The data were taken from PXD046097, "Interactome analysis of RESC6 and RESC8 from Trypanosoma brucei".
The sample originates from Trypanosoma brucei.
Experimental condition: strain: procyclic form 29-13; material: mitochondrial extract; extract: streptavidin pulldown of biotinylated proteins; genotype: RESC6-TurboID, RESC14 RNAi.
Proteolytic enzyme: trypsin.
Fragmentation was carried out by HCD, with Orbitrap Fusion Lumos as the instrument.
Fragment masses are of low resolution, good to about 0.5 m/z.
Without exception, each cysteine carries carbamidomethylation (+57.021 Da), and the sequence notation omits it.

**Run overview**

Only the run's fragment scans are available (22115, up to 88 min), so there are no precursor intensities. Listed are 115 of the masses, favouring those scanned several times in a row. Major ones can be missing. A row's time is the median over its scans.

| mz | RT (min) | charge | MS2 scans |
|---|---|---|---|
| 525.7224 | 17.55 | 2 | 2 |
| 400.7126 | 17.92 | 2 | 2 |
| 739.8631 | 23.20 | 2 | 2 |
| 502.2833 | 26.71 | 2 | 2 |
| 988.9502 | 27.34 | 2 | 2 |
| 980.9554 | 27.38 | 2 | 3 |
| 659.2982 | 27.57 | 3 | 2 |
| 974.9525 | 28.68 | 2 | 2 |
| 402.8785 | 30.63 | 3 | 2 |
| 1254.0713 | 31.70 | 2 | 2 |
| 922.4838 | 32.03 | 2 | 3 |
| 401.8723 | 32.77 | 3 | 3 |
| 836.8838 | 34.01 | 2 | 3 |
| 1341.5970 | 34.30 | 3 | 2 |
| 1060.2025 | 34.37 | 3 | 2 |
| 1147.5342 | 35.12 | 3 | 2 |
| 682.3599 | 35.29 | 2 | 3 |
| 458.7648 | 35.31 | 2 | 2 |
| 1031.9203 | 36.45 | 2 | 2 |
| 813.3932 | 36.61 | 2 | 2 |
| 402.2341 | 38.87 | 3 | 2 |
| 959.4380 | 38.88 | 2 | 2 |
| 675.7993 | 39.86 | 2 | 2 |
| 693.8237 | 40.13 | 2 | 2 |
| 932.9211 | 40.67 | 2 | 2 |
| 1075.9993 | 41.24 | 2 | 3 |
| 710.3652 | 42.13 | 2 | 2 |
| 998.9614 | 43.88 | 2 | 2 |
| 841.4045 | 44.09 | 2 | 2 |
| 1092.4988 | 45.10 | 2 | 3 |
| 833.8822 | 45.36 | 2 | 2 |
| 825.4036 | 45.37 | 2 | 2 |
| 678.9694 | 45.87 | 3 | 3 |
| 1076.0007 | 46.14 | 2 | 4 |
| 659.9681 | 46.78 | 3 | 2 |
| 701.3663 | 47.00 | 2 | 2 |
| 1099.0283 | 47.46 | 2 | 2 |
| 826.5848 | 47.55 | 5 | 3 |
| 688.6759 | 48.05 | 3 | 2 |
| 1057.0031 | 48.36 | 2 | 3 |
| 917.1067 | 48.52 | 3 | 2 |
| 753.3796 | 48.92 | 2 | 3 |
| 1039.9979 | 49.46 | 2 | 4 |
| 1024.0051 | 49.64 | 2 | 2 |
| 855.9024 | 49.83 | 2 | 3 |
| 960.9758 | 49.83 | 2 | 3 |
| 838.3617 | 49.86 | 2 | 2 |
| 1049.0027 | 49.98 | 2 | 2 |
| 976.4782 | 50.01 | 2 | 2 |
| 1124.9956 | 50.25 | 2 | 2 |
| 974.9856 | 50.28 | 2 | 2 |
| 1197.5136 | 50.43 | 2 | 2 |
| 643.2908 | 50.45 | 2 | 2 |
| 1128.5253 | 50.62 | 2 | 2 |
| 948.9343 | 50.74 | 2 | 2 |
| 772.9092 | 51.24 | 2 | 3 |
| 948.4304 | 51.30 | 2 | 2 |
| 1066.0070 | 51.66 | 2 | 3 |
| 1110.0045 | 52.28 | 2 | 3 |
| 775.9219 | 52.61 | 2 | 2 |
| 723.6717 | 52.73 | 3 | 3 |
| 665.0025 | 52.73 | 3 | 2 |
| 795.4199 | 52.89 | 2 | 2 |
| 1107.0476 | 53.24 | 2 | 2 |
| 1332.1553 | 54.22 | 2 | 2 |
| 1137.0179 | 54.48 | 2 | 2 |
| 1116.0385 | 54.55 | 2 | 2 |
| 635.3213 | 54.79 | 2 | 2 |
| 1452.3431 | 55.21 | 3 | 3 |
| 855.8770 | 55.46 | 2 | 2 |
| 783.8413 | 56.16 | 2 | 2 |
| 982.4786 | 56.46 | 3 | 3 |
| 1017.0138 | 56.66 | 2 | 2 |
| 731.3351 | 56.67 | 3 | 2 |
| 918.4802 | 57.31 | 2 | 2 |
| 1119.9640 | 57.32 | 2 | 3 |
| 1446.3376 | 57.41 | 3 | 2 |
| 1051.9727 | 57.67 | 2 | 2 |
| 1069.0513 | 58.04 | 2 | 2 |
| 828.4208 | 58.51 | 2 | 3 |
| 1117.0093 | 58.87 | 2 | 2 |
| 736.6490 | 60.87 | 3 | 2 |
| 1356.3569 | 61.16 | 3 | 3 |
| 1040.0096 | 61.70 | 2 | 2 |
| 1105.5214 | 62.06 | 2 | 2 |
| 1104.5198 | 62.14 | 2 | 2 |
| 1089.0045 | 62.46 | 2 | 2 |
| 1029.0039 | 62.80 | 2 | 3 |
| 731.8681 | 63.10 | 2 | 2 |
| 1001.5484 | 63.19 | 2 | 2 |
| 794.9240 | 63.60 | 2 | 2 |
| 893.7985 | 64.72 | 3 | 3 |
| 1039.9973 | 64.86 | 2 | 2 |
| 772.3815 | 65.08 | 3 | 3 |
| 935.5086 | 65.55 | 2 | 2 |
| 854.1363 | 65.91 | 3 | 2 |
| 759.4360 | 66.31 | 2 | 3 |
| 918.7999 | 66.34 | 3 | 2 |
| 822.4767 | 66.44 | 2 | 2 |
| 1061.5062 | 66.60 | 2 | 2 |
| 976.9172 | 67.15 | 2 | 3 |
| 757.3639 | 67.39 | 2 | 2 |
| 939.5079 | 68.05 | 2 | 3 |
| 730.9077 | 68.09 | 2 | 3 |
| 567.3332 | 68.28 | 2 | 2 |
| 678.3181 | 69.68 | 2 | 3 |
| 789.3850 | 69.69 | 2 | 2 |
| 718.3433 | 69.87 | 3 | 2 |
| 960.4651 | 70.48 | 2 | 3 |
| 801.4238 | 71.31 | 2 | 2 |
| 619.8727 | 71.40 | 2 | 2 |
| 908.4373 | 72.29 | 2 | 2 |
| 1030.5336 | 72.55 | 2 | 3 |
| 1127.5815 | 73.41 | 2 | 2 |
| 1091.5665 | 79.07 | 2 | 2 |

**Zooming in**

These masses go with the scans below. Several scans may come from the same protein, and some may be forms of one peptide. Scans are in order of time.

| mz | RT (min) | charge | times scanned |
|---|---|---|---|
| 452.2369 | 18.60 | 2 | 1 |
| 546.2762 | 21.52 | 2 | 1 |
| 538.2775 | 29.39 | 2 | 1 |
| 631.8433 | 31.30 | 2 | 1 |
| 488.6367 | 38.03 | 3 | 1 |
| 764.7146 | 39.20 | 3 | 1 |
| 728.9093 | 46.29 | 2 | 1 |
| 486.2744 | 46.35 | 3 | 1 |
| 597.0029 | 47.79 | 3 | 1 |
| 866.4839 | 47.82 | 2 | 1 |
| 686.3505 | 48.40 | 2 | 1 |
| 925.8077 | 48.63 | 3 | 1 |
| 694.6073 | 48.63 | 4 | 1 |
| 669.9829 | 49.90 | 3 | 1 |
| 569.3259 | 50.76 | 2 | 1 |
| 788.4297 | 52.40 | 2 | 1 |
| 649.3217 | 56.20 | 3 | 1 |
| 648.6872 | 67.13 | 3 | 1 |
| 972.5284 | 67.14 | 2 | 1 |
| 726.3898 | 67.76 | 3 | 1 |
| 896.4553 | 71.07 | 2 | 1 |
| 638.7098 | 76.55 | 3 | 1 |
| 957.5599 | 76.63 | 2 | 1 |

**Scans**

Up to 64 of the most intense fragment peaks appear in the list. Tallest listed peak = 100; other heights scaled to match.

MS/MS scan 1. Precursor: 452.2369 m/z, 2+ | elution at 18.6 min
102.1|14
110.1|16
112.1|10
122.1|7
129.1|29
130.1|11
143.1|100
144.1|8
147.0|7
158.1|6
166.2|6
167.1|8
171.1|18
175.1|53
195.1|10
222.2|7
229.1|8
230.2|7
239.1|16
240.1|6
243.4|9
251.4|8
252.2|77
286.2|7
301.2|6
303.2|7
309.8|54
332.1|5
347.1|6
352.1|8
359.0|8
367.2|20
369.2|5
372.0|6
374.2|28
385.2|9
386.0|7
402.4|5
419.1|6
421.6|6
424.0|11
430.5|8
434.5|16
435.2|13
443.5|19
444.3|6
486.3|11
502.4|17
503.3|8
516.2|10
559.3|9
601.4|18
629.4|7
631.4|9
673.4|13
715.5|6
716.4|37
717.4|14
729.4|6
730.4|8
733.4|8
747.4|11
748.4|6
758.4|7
Candidate sequences:
- GIDDTARR | fairly confident
Protein: Prolyl endopeptidase-like (Tb07.26A24.30, Q57XB0)
Assignments:
143.1 a2
158.1 y1-17
171.1 b2
175.1 y1
252.2 y4^2+
286.2 b3
309.8 y5^2+
367.2 y6^2+
385.2 y3-17
402.4 y3
424.0 y7^2+
443.5 precursor-18^2+
486.3 y4-17
601.4 y5-17
729.4 b7
733.4 y6

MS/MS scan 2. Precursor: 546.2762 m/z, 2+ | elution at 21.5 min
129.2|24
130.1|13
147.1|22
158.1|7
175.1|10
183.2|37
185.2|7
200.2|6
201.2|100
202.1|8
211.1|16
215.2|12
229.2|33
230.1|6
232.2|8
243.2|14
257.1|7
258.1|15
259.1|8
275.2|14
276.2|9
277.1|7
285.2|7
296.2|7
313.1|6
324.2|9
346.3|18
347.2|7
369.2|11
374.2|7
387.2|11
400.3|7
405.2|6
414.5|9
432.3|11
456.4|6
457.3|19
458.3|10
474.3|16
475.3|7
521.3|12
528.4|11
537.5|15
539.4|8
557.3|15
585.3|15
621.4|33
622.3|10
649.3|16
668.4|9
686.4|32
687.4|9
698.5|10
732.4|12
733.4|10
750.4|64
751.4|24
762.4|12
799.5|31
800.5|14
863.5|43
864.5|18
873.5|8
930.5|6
Candidate sequences:
- EVIEM(+15.99)QAQK | confident
Protein: RNA-editing substrate-binding complex 6 protein domain-containing protein (Tb05.26K5.120, Q57ZX7)
Assignments:
129.2 y1-18
147.1 y1
201.2 a2
211.1 b2-18
229.2 b2
257.1 y2-18
275.2 y2
324.2 b3-18
346.3 y3
432.3 y7^2+
456.4 y4-18
457.3 y4-17
474.3 y4
475.3 y4 M+1
537.5 precursor-18^2+
621.4 y5
622.3 y5 M+1
732.4 y6-18
750.4 y6
751.4 y6 M+1
799.5 b7-18
800.5 b7-18 M+1
863.5 y7
864.5 y7 M+1

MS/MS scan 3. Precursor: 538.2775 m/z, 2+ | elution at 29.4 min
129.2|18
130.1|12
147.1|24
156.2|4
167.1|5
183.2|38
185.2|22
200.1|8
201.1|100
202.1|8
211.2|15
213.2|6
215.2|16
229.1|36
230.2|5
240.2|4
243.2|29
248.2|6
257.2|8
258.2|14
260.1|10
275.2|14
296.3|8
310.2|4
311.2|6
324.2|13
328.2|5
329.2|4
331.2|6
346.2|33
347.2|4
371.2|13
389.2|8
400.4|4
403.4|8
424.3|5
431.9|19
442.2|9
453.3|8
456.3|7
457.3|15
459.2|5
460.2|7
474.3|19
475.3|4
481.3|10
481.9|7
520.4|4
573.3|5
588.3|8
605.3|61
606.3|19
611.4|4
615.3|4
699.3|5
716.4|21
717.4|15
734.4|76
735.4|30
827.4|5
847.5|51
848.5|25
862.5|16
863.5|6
Compared with scan 2, this peptide measures about 16.00 Da lighter. Recurring here: scan 2's b2, y1, y2, y3 and y4. Shifted by that mass, divided by the ion's charge: scan 2's y5 to 605.3, y6 to 734.4, y7 to 847.5, y7^2+ to 424.3.
Candidate sequences:
- EVIEMQAQK | confident
Protein: RNA-editing substrate-binding complex 6 protein domain-containing protein (Tb05.26K5.120, Q57ZX7)
Assignments:
147.1 y1
201.1 a2
211.2 b2-18
229.1 b2
257.2 y2-18
258.2 y2-17
275.2 y2
324.2 b3-18
328.2 y3-18
346.2 y3
424.3 y7^2+
453.3 b4-18
456.3 y4-18
457.3 y4-17
474.3 y4
475.3 y4 M+1
588.3 y5-17
605.3 y5
606.3 y5 M+1
716.4 y6-18
734.4 y6
735.4 y6 M+1
847.5 y7
848.5 y7 M+1

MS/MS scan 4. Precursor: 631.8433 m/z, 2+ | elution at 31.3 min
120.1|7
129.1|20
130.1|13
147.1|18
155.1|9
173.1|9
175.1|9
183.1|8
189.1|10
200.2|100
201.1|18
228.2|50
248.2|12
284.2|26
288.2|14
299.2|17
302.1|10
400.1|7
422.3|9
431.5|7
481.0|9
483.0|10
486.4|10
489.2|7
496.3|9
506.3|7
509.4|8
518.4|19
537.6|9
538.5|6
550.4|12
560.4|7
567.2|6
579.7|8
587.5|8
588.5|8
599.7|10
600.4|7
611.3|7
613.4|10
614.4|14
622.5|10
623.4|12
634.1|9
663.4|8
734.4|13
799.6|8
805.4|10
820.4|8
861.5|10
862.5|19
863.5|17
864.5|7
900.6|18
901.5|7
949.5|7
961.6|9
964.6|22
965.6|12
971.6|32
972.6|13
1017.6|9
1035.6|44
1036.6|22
Candidate sequences:
- NIATEALQM(+15.99)KK | confident
Protein: RNA-editing substrate-binding complex 6 protein domain-containing protein (Tb05.26K5.120, Q57ZX7)
Assignments:
129.1 y1-18
147.1 y1
200.2 a2
228.2 b2
299.2 b3
400.1 b4
422.3 y3
483.0 y8^2+
509.4 y9-18^2+
518.4 y9^2+
550.4 y4
600.4 b6
663.4 y5
734.4 y6
863.5 y7
864.5 y7 M+1
964.6 y8
965.6 y8 M+1
971.6 b9-17
972.6 b9-17 M+1
1017.6 y9-18
1035.6 y9
1036.6 y9 M+1

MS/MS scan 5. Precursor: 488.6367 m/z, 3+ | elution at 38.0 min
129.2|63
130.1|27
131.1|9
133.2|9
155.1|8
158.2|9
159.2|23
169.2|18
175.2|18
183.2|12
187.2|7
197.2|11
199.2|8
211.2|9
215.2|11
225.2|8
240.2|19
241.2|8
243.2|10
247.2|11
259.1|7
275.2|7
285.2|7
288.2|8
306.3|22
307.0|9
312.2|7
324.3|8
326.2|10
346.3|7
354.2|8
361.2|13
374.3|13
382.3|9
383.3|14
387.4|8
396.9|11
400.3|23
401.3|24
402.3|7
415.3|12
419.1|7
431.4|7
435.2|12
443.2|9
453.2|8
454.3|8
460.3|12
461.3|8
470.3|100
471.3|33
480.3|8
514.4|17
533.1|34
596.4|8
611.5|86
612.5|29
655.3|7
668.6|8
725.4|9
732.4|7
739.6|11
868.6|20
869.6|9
Candidate sequences:
- KGVDPVEKPLILR | confident
Protein: Prolyl endopeptidase-like (Tb07.26A24.30, Q57XB0)
Assignments:
158.2 a2 or y1-17
169.2 b2-17
175.2 y1
285.2 b3
288.2 y2
306.3 y5^2+
354.2 b7-18^2+
382.3 b4-18
383.3 b4-17 or y3-18
400.3 b4
401.3 y3
402.3 y3 M+1
480.3 b5-17
514.4 y4
533.1 y9^2+
596.4 b6
611.5 y5
612.5 y5 M+1
668.6 y12^2+
725.4 b7
739.6 y6
868.6 y7
869.6 y7 M+1

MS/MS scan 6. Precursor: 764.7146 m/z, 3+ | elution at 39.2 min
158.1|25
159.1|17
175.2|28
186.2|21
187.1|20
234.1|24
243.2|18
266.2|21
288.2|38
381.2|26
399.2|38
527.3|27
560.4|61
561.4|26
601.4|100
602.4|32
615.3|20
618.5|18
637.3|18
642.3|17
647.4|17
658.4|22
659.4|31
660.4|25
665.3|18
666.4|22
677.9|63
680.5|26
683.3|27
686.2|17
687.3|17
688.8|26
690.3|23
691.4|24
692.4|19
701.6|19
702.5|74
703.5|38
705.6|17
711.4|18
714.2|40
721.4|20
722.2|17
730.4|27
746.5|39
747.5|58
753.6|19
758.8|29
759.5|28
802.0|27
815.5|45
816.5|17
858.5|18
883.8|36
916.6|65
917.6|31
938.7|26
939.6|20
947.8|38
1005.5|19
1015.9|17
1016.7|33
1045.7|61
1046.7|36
Candidate sequences: unknown

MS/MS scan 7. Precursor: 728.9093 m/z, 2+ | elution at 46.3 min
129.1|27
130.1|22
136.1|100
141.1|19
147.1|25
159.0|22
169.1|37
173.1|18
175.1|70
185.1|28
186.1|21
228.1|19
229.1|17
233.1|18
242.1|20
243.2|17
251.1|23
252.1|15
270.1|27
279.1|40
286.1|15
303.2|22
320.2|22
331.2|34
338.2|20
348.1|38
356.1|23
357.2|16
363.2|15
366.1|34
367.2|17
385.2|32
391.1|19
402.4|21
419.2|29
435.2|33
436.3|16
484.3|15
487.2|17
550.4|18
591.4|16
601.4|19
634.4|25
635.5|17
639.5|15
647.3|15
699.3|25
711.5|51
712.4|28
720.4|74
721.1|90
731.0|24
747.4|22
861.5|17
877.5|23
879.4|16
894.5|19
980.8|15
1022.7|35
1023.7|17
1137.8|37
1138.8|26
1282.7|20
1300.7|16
Candidate sequences:
- YRDKFLFGAIAR | confident
Protein: RNA-editing substrate-binding complex 6 protein domain-containing protein (Tb05.26K5.120, Q57ZX7)
Assignments:
175.1 y1
303.2 b2-17
320.2 b2
435.2 b3
487.2 y5
634.4 y6
647.3 y11^2+
747.4 y7
877.5 y8-17
894.5 y8
1022.7 y9
1023.7 y9 M+1
1137.8 y10
1138.8 y10 M+1
1282.7 b11

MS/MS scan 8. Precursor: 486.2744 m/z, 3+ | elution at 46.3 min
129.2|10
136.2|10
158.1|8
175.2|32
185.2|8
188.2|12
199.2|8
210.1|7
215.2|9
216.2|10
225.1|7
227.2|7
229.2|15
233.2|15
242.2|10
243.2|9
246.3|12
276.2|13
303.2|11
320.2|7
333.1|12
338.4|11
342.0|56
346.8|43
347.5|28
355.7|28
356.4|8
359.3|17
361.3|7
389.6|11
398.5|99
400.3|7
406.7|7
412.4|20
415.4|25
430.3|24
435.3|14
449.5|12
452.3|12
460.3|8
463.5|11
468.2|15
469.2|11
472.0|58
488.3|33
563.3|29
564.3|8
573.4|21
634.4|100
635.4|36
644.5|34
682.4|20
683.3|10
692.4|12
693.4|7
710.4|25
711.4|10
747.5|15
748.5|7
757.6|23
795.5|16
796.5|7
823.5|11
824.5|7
The same neutral mass as scan 7, at another charge and at about the same time. The peaks in common include scan 7's b2, b3, y1, y6 and y7.
Candidate sequences:
- YRDKFLFGAIAR | confident
Protein: RNA-editing substrate-binding complex 6 protein domain-containing protein (Tb05.26K5.120, Q57ZX7)
Assignments:
158.1 y1-17
175.2 y1
229.2 y2-17
246.3 y2
303.2 b2-17
320.2 b2
342.0 y9^3+
355.7 b5^2+
359.3 y3
412.4 b6^2+
430.3 y4
435.3 b3
563.3 b4
564.3 b4 M+1
634.4 y6
635.4 y6 M+1
682.4 a5
692.4 b5-18
710.4 b5
711.4 b5 M+1
747.5 y7
748.5 y7 M+1
823.5 b6
824.5 b6 M+1

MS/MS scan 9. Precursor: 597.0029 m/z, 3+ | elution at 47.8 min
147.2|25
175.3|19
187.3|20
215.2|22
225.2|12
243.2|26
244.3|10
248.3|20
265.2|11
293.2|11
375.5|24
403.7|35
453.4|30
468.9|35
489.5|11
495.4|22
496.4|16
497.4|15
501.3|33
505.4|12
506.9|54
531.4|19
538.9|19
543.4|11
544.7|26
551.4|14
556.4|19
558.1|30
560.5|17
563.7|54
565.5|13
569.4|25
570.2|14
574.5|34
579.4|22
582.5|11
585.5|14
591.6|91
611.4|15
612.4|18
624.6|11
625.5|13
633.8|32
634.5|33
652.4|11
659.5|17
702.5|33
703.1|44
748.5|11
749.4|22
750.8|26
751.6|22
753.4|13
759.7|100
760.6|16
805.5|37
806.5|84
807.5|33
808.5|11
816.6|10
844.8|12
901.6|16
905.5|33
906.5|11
Candidate sequences:
- TGINHEKLFAFLSRR | confident
Protein: RNA-editing substrate-binding complex 6 protein domain-containing protein (Tb05.26K5.120, Q57ZX7)
Assignments:
175.3 y1
468.9 y11^3+
505.4 y8^2+
506.9 y12^3+
531.4 y4
556.4 b10^2+
563.7 y14^3+
569.4 y9^2+
633.8 y10^2+
652.4 b6
702.5 y11^2+
749.4 y6
759.7 y12^2+
844.8 y14^2+

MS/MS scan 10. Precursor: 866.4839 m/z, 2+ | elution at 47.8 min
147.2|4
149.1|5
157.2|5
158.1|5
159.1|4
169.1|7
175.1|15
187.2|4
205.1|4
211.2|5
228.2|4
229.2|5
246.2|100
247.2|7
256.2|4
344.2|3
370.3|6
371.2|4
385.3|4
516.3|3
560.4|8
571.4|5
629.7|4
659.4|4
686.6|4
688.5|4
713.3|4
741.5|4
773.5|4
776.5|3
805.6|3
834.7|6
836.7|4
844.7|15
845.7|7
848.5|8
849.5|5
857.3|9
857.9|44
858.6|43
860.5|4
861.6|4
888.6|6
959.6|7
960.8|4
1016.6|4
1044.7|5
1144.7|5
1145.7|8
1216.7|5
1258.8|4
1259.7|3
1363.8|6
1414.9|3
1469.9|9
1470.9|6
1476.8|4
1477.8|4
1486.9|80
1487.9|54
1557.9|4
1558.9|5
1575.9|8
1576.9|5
Candidate sequences:
- RVLFATSIAGQNLDAR | confident
Protein: RNA-editing substrate-binding complex 6 protein domain-containing protein (Tb05.26K5.120, Q57ZX7)
Assignments:
157.2 y1-18
175.1 y1
229.2 y2-17
246.2 y2
256.2 b2
344.2 y3-17
516.3 b4
571.4 y5-17
688.5 b6
773.5 y7
844.7 y8
845.7 y8 M+1
857.9 precursor-18^2+
888.6 b8
959.6 b9
960.8 b9 M+1
1016.6 b10
1044.7 y10
1144.7 b11
1145.7 y11
1216.7 y12
1258.8 b12
1259.7 b12 M+1
1363.8 y13
1469.9 b14-17
1470.9 b14-17 M+1
1476.8 y14
1477.8 y14 M+1
1486.9 b14
1487.9 b14 M+1
1558.9 y15-17
1575.9 y15
1576.9 y15 M+1

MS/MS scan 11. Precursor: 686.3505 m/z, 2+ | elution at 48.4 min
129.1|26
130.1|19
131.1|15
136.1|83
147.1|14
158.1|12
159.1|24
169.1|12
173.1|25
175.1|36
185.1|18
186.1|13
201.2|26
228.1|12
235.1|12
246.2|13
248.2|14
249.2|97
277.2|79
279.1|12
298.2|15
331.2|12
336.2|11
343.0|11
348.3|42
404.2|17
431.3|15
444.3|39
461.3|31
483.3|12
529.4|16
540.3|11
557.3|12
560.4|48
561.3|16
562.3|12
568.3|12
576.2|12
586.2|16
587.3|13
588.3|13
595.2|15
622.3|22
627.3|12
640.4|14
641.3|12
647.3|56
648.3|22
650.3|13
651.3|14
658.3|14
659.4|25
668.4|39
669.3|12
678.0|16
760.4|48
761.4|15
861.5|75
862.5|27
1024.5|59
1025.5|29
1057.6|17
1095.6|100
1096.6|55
Candidate sequences:
- YLAYTLSVGGGDR | confident
Protein: Prolyl endopeptidase-like (Tb07.26A24.30, Q57XB0)
Assignments:
175.1 y1
249.2 a2
277.2 b2
348.3 b3
404.2 y4
431.3 y9^2+
444.3 y5-17
461.3 y5
483.3 a4
560.4 y6
561.3 y6 M+1
647.3 y7
648.3 y7 M+1
760.4 y8
761.4 y8 M+1
861.5 y9
862.5 y9 M+1
1024.5 y10
1095.6 y11
1096.6 y11 M+1

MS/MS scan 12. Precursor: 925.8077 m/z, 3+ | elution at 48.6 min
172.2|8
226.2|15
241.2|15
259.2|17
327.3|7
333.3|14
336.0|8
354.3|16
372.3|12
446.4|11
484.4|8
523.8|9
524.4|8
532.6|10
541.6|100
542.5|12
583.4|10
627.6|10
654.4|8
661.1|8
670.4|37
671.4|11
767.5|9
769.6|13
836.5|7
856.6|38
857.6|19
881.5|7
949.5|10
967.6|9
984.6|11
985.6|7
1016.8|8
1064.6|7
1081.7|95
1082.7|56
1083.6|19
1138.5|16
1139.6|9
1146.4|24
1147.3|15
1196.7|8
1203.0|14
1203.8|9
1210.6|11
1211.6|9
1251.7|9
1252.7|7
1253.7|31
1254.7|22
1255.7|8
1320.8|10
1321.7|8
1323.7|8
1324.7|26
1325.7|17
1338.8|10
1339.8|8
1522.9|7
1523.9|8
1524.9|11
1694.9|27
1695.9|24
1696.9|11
Candidate sequences:
- GNSLIGTTHGAELSLAGDPQSVSHLSAR | confident
Protein: RNA-editing substrate-binding complex 6 protein domain-containing protein (Tb05.26K5.120, Q57ZX7)
Assignments:
172.2 b2
241.2 b3-18
259.2 b3
333.3 y3
336.0 y6^2+
354.3 b4-18
372.3 b4
446.4 y4
524.4 b6-18
541.6 y10^2+
583.4 y5
627.6 y12^2+
661.1 b14-18^2+
670.4 y6
671.4 y6 M+1
769.6 y7
856.6 y8
857.6 y8 M+1
881.5 b9
967.6 y9-17
984.6 y9
985.6 y9 M+1
1016.8 y20^2+
1064.6 y10-17
1081.7 y10
1082.7 y10 M+1
1138.5 b12
1139.6 b12 M+1
1146.4 y23^2+
1196.7 y11
1203.0 y24^2+
1251.7 b13
1252.7 b13 M+1
1253.7 y12
1254.7 y12 M+1
1320.8 b14-18
1321.7 b14-18 M+1
1324.7 y13
1325.7 y13 M+1
1338.8 b14
1339.8 b14 M+1
1522.9 b16
1523.9 b16 M+1
1524.9 y15
1694.9 b18
1695.9 b18 M+1

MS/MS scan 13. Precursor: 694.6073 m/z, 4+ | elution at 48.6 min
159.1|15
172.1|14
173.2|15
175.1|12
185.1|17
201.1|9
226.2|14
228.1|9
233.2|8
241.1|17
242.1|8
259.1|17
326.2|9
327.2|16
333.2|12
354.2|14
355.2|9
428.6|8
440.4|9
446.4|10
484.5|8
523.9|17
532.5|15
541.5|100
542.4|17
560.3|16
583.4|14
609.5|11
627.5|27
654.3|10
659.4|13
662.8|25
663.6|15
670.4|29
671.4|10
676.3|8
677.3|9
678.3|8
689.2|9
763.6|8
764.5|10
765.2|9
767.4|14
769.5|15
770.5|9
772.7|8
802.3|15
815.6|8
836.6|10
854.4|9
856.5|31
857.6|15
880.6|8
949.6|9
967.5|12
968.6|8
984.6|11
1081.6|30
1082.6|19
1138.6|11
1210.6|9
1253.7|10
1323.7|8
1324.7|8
The same neutral mass as scan 12, at another charge and at about the same time. The peaks in common include scan 12's y7, y8, y9, y10, y10^2+, y12, y12^2+ and y13.
Candidate sequences:
- GNSLIGTTHGAELSLAGDPQSVSHLSAR | confident
Protein: RNA-editing substrate-binding complex 6 protein domain-containing protein (Tb05.26K5.120, Q57ZX7)
Assignments:
172.1 b2
175.1 y1
241.1 b3-18
259.1 b3
333.2 y3
354.2 b4-18
446.4 y4
541.5 y10^2+
583.4 y5
627.5 y12^2+
670.4 y6
671.4 y6 M+1
769.5 y7
770.5 y7 M+1
802.3 y24^3+
856.5 y8
857.6 y8 M+1
967.5 y9-17
968.6 y9-17 M+1
984.6 y9
1081.6 y10
1082.6 y10 M+1
1138.6 b12
1253.7 y12
1324.7 y13

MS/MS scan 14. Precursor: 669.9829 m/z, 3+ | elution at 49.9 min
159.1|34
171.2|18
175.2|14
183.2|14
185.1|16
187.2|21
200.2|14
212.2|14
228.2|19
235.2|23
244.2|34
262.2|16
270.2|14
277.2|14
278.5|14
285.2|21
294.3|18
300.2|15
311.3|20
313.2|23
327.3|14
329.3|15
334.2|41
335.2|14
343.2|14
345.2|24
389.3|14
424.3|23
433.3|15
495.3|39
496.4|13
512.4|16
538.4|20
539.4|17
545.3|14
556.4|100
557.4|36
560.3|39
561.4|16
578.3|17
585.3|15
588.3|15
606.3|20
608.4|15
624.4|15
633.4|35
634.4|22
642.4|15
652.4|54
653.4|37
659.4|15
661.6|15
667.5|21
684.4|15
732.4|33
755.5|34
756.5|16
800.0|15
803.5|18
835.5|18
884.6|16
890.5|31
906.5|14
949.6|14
Candidate sequences:
- DAFVQEATDFEAQPNTPK | confident
Protein: Prolyl endopeptidase-like (Tb07.26A24.30, Q57XB0)
Assignments:
159.1 a2
187.2 b2
244.2 y2
327.3 y3-18
334.2 b3
345.2 y3
433.3 b4
538.4 y5-18
556.4 y5
557.4 y5 M+1
624.4 y11^2+
684.4 y6
755.5 y7
756.5 y7 M+1
884.6 y8

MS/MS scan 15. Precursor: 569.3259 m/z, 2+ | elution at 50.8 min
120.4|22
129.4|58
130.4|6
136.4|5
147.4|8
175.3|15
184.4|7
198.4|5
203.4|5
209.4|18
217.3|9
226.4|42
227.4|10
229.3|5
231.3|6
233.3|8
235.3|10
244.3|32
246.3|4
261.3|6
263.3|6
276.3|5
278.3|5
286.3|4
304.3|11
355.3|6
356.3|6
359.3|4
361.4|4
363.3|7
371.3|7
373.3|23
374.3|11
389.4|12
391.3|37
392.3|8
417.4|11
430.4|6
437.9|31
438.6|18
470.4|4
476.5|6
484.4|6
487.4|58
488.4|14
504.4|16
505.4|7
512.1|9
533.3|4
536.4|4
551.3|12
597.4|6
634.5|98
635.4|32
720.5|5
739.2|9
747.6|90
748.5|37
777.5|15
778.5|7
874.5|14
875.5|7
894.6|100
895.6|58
Relative to scan 8, the neutral mass is about 319.16 Da lighter. Shared peaks include that scan's y1, y2, y3, y4, y6 and y7. Shifted by that mass: that scan's b5 to 391.3 (b3 here), b6 to 504.4 (b4 here).
Candidate sequences:
- DKFLFGAIAR | confident
Protein: RNA-editing substrate-binding complex 6 protein domain-containing protein (Tb05.26K5.120, Q57ZX7)
Assignments:
120.4 Imm-F
175.3 y1
229.3 y2-17
244.3 b2 or y5^2+
246.3 y2
359.3 y3
363.3 a3
373.3 b3-18
391.3 b3
392.3 b3 M+1
430.4 y4
470.4 y5-17
476.5 a4
487.4 y5
488.4 y5 M+1
504.4 b4
505.4 b4 M+1
512.1 y9^2+
634.5 y6
635.4 y6 M+1
747.6 y7
748.5 y7 M+1
874.5 b8-18
894.6 y8
895.6 y8 M+1

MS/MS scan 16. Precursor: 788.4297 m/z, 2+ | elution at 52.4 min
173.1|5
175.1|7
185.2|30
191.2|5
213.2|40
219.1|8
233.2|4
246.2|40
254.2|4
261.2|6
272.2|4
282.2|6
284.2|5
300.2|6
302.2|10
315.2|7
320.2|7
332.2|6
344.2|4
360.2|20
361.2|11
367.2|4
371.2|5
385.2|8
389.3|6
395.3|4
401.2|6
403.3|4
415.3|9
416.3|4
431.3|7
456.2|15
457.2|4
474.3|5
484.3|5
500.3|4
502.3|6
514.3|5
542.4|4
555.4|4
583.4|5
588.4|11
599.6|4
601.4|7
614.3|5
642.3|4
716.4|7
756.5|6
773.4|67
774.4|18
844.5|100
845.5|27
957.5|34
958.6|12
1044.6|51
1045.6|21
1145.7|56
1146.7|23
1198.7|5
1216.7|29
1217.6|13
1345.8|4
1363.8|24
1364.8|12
Relative to scan 10, the neutral mass is about 156.11 Da lighter. Recurring here: that scan's y1, y2, y7, y8, y10, y11, y12 and y13. Shifted by that mass: that scan's b4 to 360.2 (b3 here).
Candidate sequences:
- VLFATSIAGQNLDAR | confident
Protein: RNA-editing substrate-binding complex 6 protein domain-containing protein (Tb05.26K5.120, Q57ZX7)
Assignments:
175.1 y1
185.2 a2
213.2 b2
246.2 y2
332.2 a3
344.2 y3-17
360.2 b3
361.2 y3
403.3 a4
431.3 b4
456.2 y4-18
474.3 y4
514.3 b5-18
588.4 y5
601.4 b6-18
716.4 y6
756.5 y7-17
773.4 y7
774.4 y7 M+1
844.5 y8
845.5 y8 M+1
957.5 y9
958.6 y9 M+1
1044.6 y10
1045.6 y10 M+1
1145.7 y11
1146.7 y11 M+1
1216.7 y12
1217.6 y12 M+1
1345.8 y13-18
1363.8 y13
1364.8 y13 M+1

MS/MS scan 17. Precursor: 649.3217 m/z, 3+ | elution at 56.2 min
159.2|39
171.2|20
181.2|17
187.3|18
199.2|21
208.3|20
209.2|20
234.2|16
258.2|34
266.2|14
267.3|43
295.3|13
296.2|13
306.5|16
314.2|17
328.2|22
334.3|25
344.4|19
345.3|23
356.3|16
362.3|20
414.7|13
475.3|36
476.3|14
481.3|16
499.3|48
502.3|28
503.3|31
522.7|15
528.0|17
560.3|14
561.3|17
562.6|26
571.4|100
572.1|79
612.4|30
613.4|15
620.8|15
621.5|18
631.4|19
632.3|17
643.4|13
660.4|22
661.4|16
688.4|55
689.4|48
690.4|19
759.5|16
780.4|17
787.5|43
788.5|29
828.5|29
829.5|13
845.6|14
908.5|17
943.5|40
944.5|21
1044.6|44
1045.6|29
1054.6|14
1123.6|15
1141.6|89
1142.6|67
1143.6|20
Candidate sequences:
- QPFFWVPTDSELHQSK | confident
Protein: Prolyl endopeptidase-like (Tb07.26A24.30, Q57XB0)
Assignments:
159.2 Imm-W
208.3 b2-18
209.2 b2-17
234.2 y2
345.3 a3 or y3-17
356.3 b3-17
362.3 y3
481.3 y4-18
499.3 y4
502.3 b4-18 or b8^2+
503.3 b4-17
522.7 y9^2+
571.4 y10^2+
612.4 y5
613.4 y5 M+1
620.8 y11^2+
643.4 precursor-18^3+
688.4 b5-18
787.5 y13^2+
828.5 y7
829.5 y7 M+1
943.5 y8
944.5 y8 M+1
1044.6 y9
1045.6 y9 M+1
1123.6 y10-18
1141.6 y10
1142.6 y10 M+1

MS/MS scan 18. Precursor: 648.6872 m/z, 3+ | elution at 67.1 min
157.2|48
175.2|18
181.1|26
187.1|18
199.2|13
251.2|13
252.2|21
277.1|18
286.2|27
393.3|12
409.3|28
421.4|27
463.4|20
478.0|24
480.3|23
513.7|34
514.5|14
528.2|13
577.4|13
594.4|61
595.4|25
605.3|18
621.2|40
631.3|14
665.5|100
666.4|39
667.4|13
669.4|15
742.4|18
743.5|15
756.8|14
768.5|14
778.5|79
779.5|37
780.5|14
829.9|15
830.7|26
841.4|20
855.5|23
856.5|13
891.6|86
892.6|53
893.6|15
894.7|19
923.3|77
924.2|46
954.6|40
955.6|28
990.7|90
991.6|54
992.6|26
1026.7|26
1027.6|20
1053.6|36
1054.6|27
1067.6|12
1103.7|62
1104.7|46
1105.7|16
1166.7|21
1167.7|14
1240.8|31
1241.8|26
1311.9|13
Candidate sequences:
- VGEFEAAHLVILANAFSR | confident
Protein: RNA-editing substrate-binding complex 6 protein domain-containing protein (Tb05.26K5.120, Q57ZX7)
Assignments:
157.2 b2
175.2 y1
286.2 b3
409.3 y3
421.4 b8^2+
478.0 b9^2+
480.3 y4
577.4 y5-17
594.4 y5
595.4 y5 M+1
605.3 a6
621.2 y11^2+
665.5 y6
666.4 y6 M+1
756.8 y14^2+
768.5 b15^2+
778.5 y7
779.5 y7 M+1
829.9 y15^2+
841.4 b8
891.6 y8
892.6 y8 M+1
894.7 y16^2+
923.3 y17^2+
954.6 b9
955.6 b9 M+1
990.7 y9
991.6 y9 M+1
1053.6 b10
1054.6 b10 M+1
1103.7 y10
1104.7 y10 M+1
1166.7 b11
1167.7 b11 M+1
1240.8 y11
1241.8 y11 M+1
1311.9 y12

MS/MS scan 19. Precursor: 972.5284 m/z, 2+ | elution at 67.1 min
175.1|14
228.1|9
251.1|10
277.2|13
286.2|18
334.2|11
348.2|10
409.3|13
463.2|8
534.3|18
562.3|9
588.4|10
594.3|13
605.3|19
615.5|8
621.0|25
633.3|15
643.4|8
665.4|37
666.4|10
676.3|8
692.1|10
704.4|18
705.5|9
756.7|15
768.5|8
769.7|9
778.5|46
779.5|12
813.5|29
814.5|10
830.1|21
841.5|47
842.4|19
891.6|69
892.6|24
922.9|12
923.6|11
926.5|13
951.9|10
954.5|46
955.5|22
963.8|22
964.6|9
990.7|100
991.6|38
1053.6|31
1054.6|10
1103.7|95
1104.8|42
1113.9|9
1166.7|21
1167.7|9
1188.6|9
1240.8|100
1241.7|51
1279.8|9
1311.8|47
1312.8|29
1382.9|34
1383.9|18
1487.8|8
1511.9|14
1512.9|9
The same neutral mass as scan 18, in a different charge state and at about the same time. Shared peaks include that scan's y8, y9, y10, y11, y11^2+, y12, y14^2+ and y15^2+.
Candidate sequences:
- VGEFEAAHLVILANAFSR | fairly confident
Protein: RNA-editing substrate-binding complex 6 protein domain-containing protein (Tb05.26K5.120, Q57ZX7)
Assignments:
175.1 y1
286.2 b3
409.3 y3
534.3 a5
562.3 b5
594.3 y5
605.3 a6
615.5 b6-18
621.0 y11^2+
633.3 b6
665.4 y6
666.4 y6 M+1
692.1 y13^2+
704.4 b7
705.5 b7 M+1
756.7 y14^2+
768.5 b15^2+
778.5 y7
779.5 y7 M+1
813.5 a8
830.1 y15^2+
841.5 b8
842.4 b8 M+1
891.6 y8
892.6 y8 M+1
926.5 a9
954.5 b9
955.5 b9 M+1
963.8 precursor-18^2+
990.7 y9
991.6 y9 M+1
1053.6 b10
1054.6 b10 M+1
1103.7 y10
1104.8 y10 M+1
1166.7 b11
1167.7 b11 M+1
1240.8 y11
1241.7 y11 M+1
1279.8 b12
1311.8 y12
1312.8 y12 M+1
1382.9 y13
1383.9 y13 M+1
1511.9 y14
1512.9 y14 M+1

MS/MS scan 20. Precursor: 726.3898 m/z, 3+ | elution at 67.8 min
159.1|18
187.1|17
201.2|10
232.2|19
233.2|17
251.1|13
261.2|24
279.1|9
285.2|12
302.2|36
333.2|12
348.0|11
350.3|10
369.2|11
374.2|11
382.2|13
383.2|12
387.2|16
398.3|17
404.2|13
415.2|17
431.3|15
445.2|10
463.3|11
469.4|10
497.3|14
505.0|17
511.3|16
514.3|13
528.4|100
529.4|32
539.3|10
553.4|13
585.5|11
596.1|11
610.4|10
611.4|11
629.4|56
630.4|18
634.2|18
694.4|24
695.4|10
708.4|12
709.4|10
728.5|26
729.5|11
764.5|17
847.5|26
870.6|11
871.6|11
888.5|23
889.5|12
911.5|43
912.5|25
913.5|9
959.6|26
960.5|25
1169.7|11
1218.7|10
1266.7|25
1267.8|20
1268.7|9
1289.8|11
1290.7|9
Candidate sequences:
- ADDLVIHFPPLACVTPGLNK | confident
Protein: Prolyl endopeptidase-like (Tb07.26A24.30, Q57XB0)
Assignments:
159.1 a2
187.1 b2
261.2 y2
302.2 b3
374.2 y3
387.2 a4
415.2 b4
431.3 y4
505.0 b9^2+
511.3 y5-17
514.3 b5
528.4 y5
529.4 y5 M+1
553.4 b10^2+
585.5 y11^2+
611.4 y6-18
629.4 y6
630.4 y6 M+1
634.2 y12^2+
728.5 y7
729.5 y7 M+1
764.5 b7
888.5 y8
889.5 y8 M+1
911.5 b8
912.5 b8 M+1
959.6 y9
1169.7 y11
1218.7 b11
1266.7 y12
1267.8 y12 M+1
1289.8 b12
1290.7 b12 M+1

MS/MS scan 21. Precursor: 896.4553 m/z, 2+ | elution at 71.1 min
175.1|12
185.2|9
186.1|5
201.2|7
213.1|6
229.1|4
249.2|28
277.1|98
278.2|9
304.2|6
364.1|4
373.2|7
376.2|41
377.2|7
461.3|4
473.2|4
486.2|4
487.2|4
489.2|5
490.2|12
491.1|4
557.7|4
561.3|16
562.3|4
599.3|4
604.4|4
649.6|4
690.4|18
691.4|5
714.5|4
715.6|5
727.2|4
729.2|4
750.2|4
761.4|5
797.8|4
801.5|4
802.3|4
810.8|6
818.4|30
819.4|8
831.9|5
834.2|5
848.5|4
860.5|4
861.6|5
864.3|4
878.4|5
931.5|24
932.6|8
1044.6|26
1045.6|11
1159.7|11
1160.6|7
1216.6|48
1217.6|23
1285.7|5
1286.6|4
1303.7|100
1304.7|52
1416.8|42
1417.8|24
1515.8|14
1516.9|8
Candidate sequences:
- FEVLSGDLLQEAWER | confident
Protein: Uncharacterized protein (Tb07.30D13.460, Q57TX0)
Assignments:
175.1 y1
249.2 a2
277.1 b2
304.2 y2
376.2 b3
377.2 b3 M+1
461.3 a4
473.2 y3-17
489.2 b4
490.2 y3
491.1 y3 M+1
561.3 y4
562.3 y4 M+1
690.4 y5
691.4 y5 M+1
801.5 y6-17
818.4 y6
819.4 y6 M+1
861.6 b8
931.5 y7
932.6 y7 M+1
1044.6 y8
1045.6 y8 M+1
1159.7 y9
1160.6 y9 M+1
1216.6 y10
1217.6 y10 M+1
1303.7 y11
1304.7 y11 M+1
1416.8 y12
1417.8 y12 M+1
1515.8 y13
1516.9 y13 M+1

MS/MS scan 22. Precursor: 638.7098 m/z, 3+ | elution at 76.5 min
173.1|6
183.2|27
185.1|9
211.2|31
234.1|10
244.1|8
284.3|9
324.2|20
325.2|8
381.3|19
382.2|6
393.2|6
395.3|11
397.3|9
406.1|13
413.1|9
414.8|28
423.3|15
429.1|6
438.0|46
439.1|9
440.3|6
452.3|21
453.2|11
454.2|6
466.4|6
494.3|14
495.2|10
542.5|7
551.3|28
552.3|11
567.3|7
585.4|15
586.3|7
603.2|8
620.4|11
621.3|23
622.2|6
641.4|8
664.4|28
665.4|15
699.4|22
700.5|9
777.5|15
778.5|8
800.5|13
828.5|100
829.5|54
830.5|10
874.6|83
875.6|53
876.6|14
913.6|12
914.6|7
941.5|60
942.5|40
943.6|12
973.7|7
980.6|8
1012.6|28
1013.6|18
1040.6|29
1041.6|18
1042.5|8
Candidate sequences:
- ERVTVNELVPLIVAFSK | confident
Protein: RNA-editing substrate-binding complex 6 protein domain-containing protein (Tb05.26K5.120, Q57ZX7)
Assignments:
234.1 y2
381.3 y3
382.2 y3 M+1
414.8 b7^2+
438.0 y8^2+
452.3 y4
551.3 y5
552.3 y5 M+1
567.3 b5-18
585.4 b5
586.3 b5 M+1
664.4 y6
699.4 b6
700.5 b6 M+1
777.5 y7
778.5 y7 M+1
800.5 a7
828.5 b7
829.5 b7 M+1
874.6 y8
875.6 y8 M+1
941.5 b8
942.5 b8 M+1
973.7 y9
1040.6 b9
1041.6 b9 M+1

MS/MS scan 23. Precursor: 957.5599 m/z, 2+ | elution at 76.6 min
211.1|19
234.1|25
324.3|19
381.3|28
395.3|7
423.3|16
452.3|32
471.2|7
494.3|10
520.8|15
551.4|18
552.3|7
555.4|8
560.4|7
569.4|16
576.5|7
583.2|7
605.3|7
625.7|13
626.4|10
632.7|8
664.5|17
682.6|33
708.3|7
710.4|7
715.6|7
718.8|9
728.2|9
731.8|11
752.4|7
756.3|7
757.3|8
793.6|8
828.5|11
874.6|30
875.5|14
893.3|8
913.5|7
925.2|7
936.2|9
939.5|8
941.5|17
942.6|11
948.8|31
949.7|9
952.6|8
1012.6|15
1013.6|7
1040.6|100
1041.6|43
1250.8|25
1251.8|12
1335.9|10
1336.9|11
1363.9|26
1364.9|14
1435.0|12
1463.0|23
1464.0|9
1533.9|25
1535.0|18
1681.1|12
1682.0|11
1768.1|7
The same neutral mass as scan 22, at another charge and at about the same time. Shared peaks include that scan's b8, b9, y2, y3, y4, y5, y6 and y8.
Candidate sequences:
- ERVTVNELVPLIVAFSK | confident
Protein: RNA-editing substrate-binding complex 6 protein domain-containing protein (Tb05.26K5.120, Q57ZX7)
Assignments:
234.1 y2
381.3 y3
452.3 y4
471.2 b8^2+
520.8 b9^2+
551.4 y5
552.3 y5 M+1
560.4 b10-18^2+
569.4 b10^2+
664.5 y6
682.6 b12^2+
828.5 b7
874.6 y8
875.5 y8 M+1
893.3 y16^2+
913.5 a8
941.5 b8
942.6 b8 M+1
948.8 precursor-18^2+
1012.6 a9
1040.6 b9
1041.6 b9 M+1
1250.8 b11
1251.8 b11 M+1
1363.9 b12
1364.9 b12 M+1
1435.0 a13
1463.0 b13
1464.0 b13 M+1
1533.9 b14
1535.0 b14 M+1
1681.1 b15
1682.0 b15 M+1

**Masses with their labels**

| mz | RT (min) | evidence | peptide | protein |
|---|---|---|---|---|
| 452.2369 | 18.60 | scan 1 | GIDDTARR | Tb07.26A24.30 |
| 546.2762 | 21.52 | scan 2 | EVIEM(+15.99)QAQK | Tb05.26K5.120 |
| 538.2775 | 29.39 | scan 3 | EVIEMQAQK | Tb05.26K5.120 |
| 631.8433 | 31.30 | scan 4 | NIATEALQM(+15.99)KK | Tb05.26K5.120 |
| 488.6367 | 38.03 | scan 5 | KGVDPVEKPLILR | Tb07.26A24.30 |
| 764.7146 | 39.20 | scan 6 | unassigned | - |
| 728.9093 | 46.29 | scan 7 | YRDKFLFGAIAR | Tb05.26K5.120 |
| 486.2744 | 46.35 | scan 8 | YRDKFLFGAIAR | Tb05.26K5.120 |
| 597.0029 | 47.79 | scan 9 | TGINHEKLFAFLSRR | Tb05.26K5.120 |
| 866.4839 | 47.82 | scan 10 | RVLFATSIAGQNLDAR | Tb05.26K5.120 |
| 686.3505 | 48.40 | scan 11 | YLAYTLSVGGGDR | Tb07.26A24.30 |
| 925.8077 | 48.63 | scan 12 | GNSLIGTTHGAELSLAGDPQSVSHLSAR | Tb05.26K5.120 |
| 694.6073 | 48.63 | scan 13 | GNSLIGTTHGAELSLAGDPQSVSHLSAR | Tb05.26K5.120 |
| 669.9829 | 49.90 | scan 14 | DAFVQEATDFEAQPNTPK | Tb07.26A24.30 |
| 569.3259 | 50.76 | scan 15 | DKFLFGAIAR | Tb05.26K5.120 |
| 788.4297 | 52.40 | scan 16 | VLFATSIAGQNLDAR | Tb05.26K5.120 |
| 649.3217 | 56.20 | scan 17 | QPFFWVPTDSELHQSK | Tb07.26A24.30 |
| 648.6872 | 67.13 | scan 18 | VGEFEAAHLVILANAFSR | Tb05.26K5.120 |
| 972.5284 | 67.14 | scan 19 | VGEFEAAHLVILANAFSR | Tb05.26K5.120 |
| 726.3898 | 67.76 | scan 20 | ADDLVIHFPPLACVTPGLNK | Tb07.26A24.30 |
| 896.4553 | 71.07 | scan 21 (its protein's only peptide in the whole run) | FEVLSGDLLQEAWER | Tb07.30D13.460 (rests on one peptide) |
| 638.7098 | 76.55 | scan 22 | ERVTVNELVPLIVAFSK | Tb05.26K5.120 |
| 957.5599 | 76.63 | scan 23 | ERVTVNELVPLIVAFSK | Tb05.26K5.120 |

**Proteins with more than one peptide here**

- Scans 1, 5, 11, 14, 17 and 20: 6 peptides of Prolyl endopeptidase-like (Tb07.26A24.30, Q57XB0). These scans cover residues 187-199, 412-419, 422-441, 525-542, 739-751 and 848-863 of its 904 residues.
- Scans 2, 3, 4, 7, 8, 9, 10, 12, 13, 15, 16, 18, 19, 22 and 23: 10 peptides of RNA-editing substrate-binding complex 6 protein domain-containing protein (Tb05.26K5.120, Q57ZX7). These scans cover residues 37-75, 92-107, 164-172, 195-209, 216-233, 236-247 and 254-270 of its 516 residues.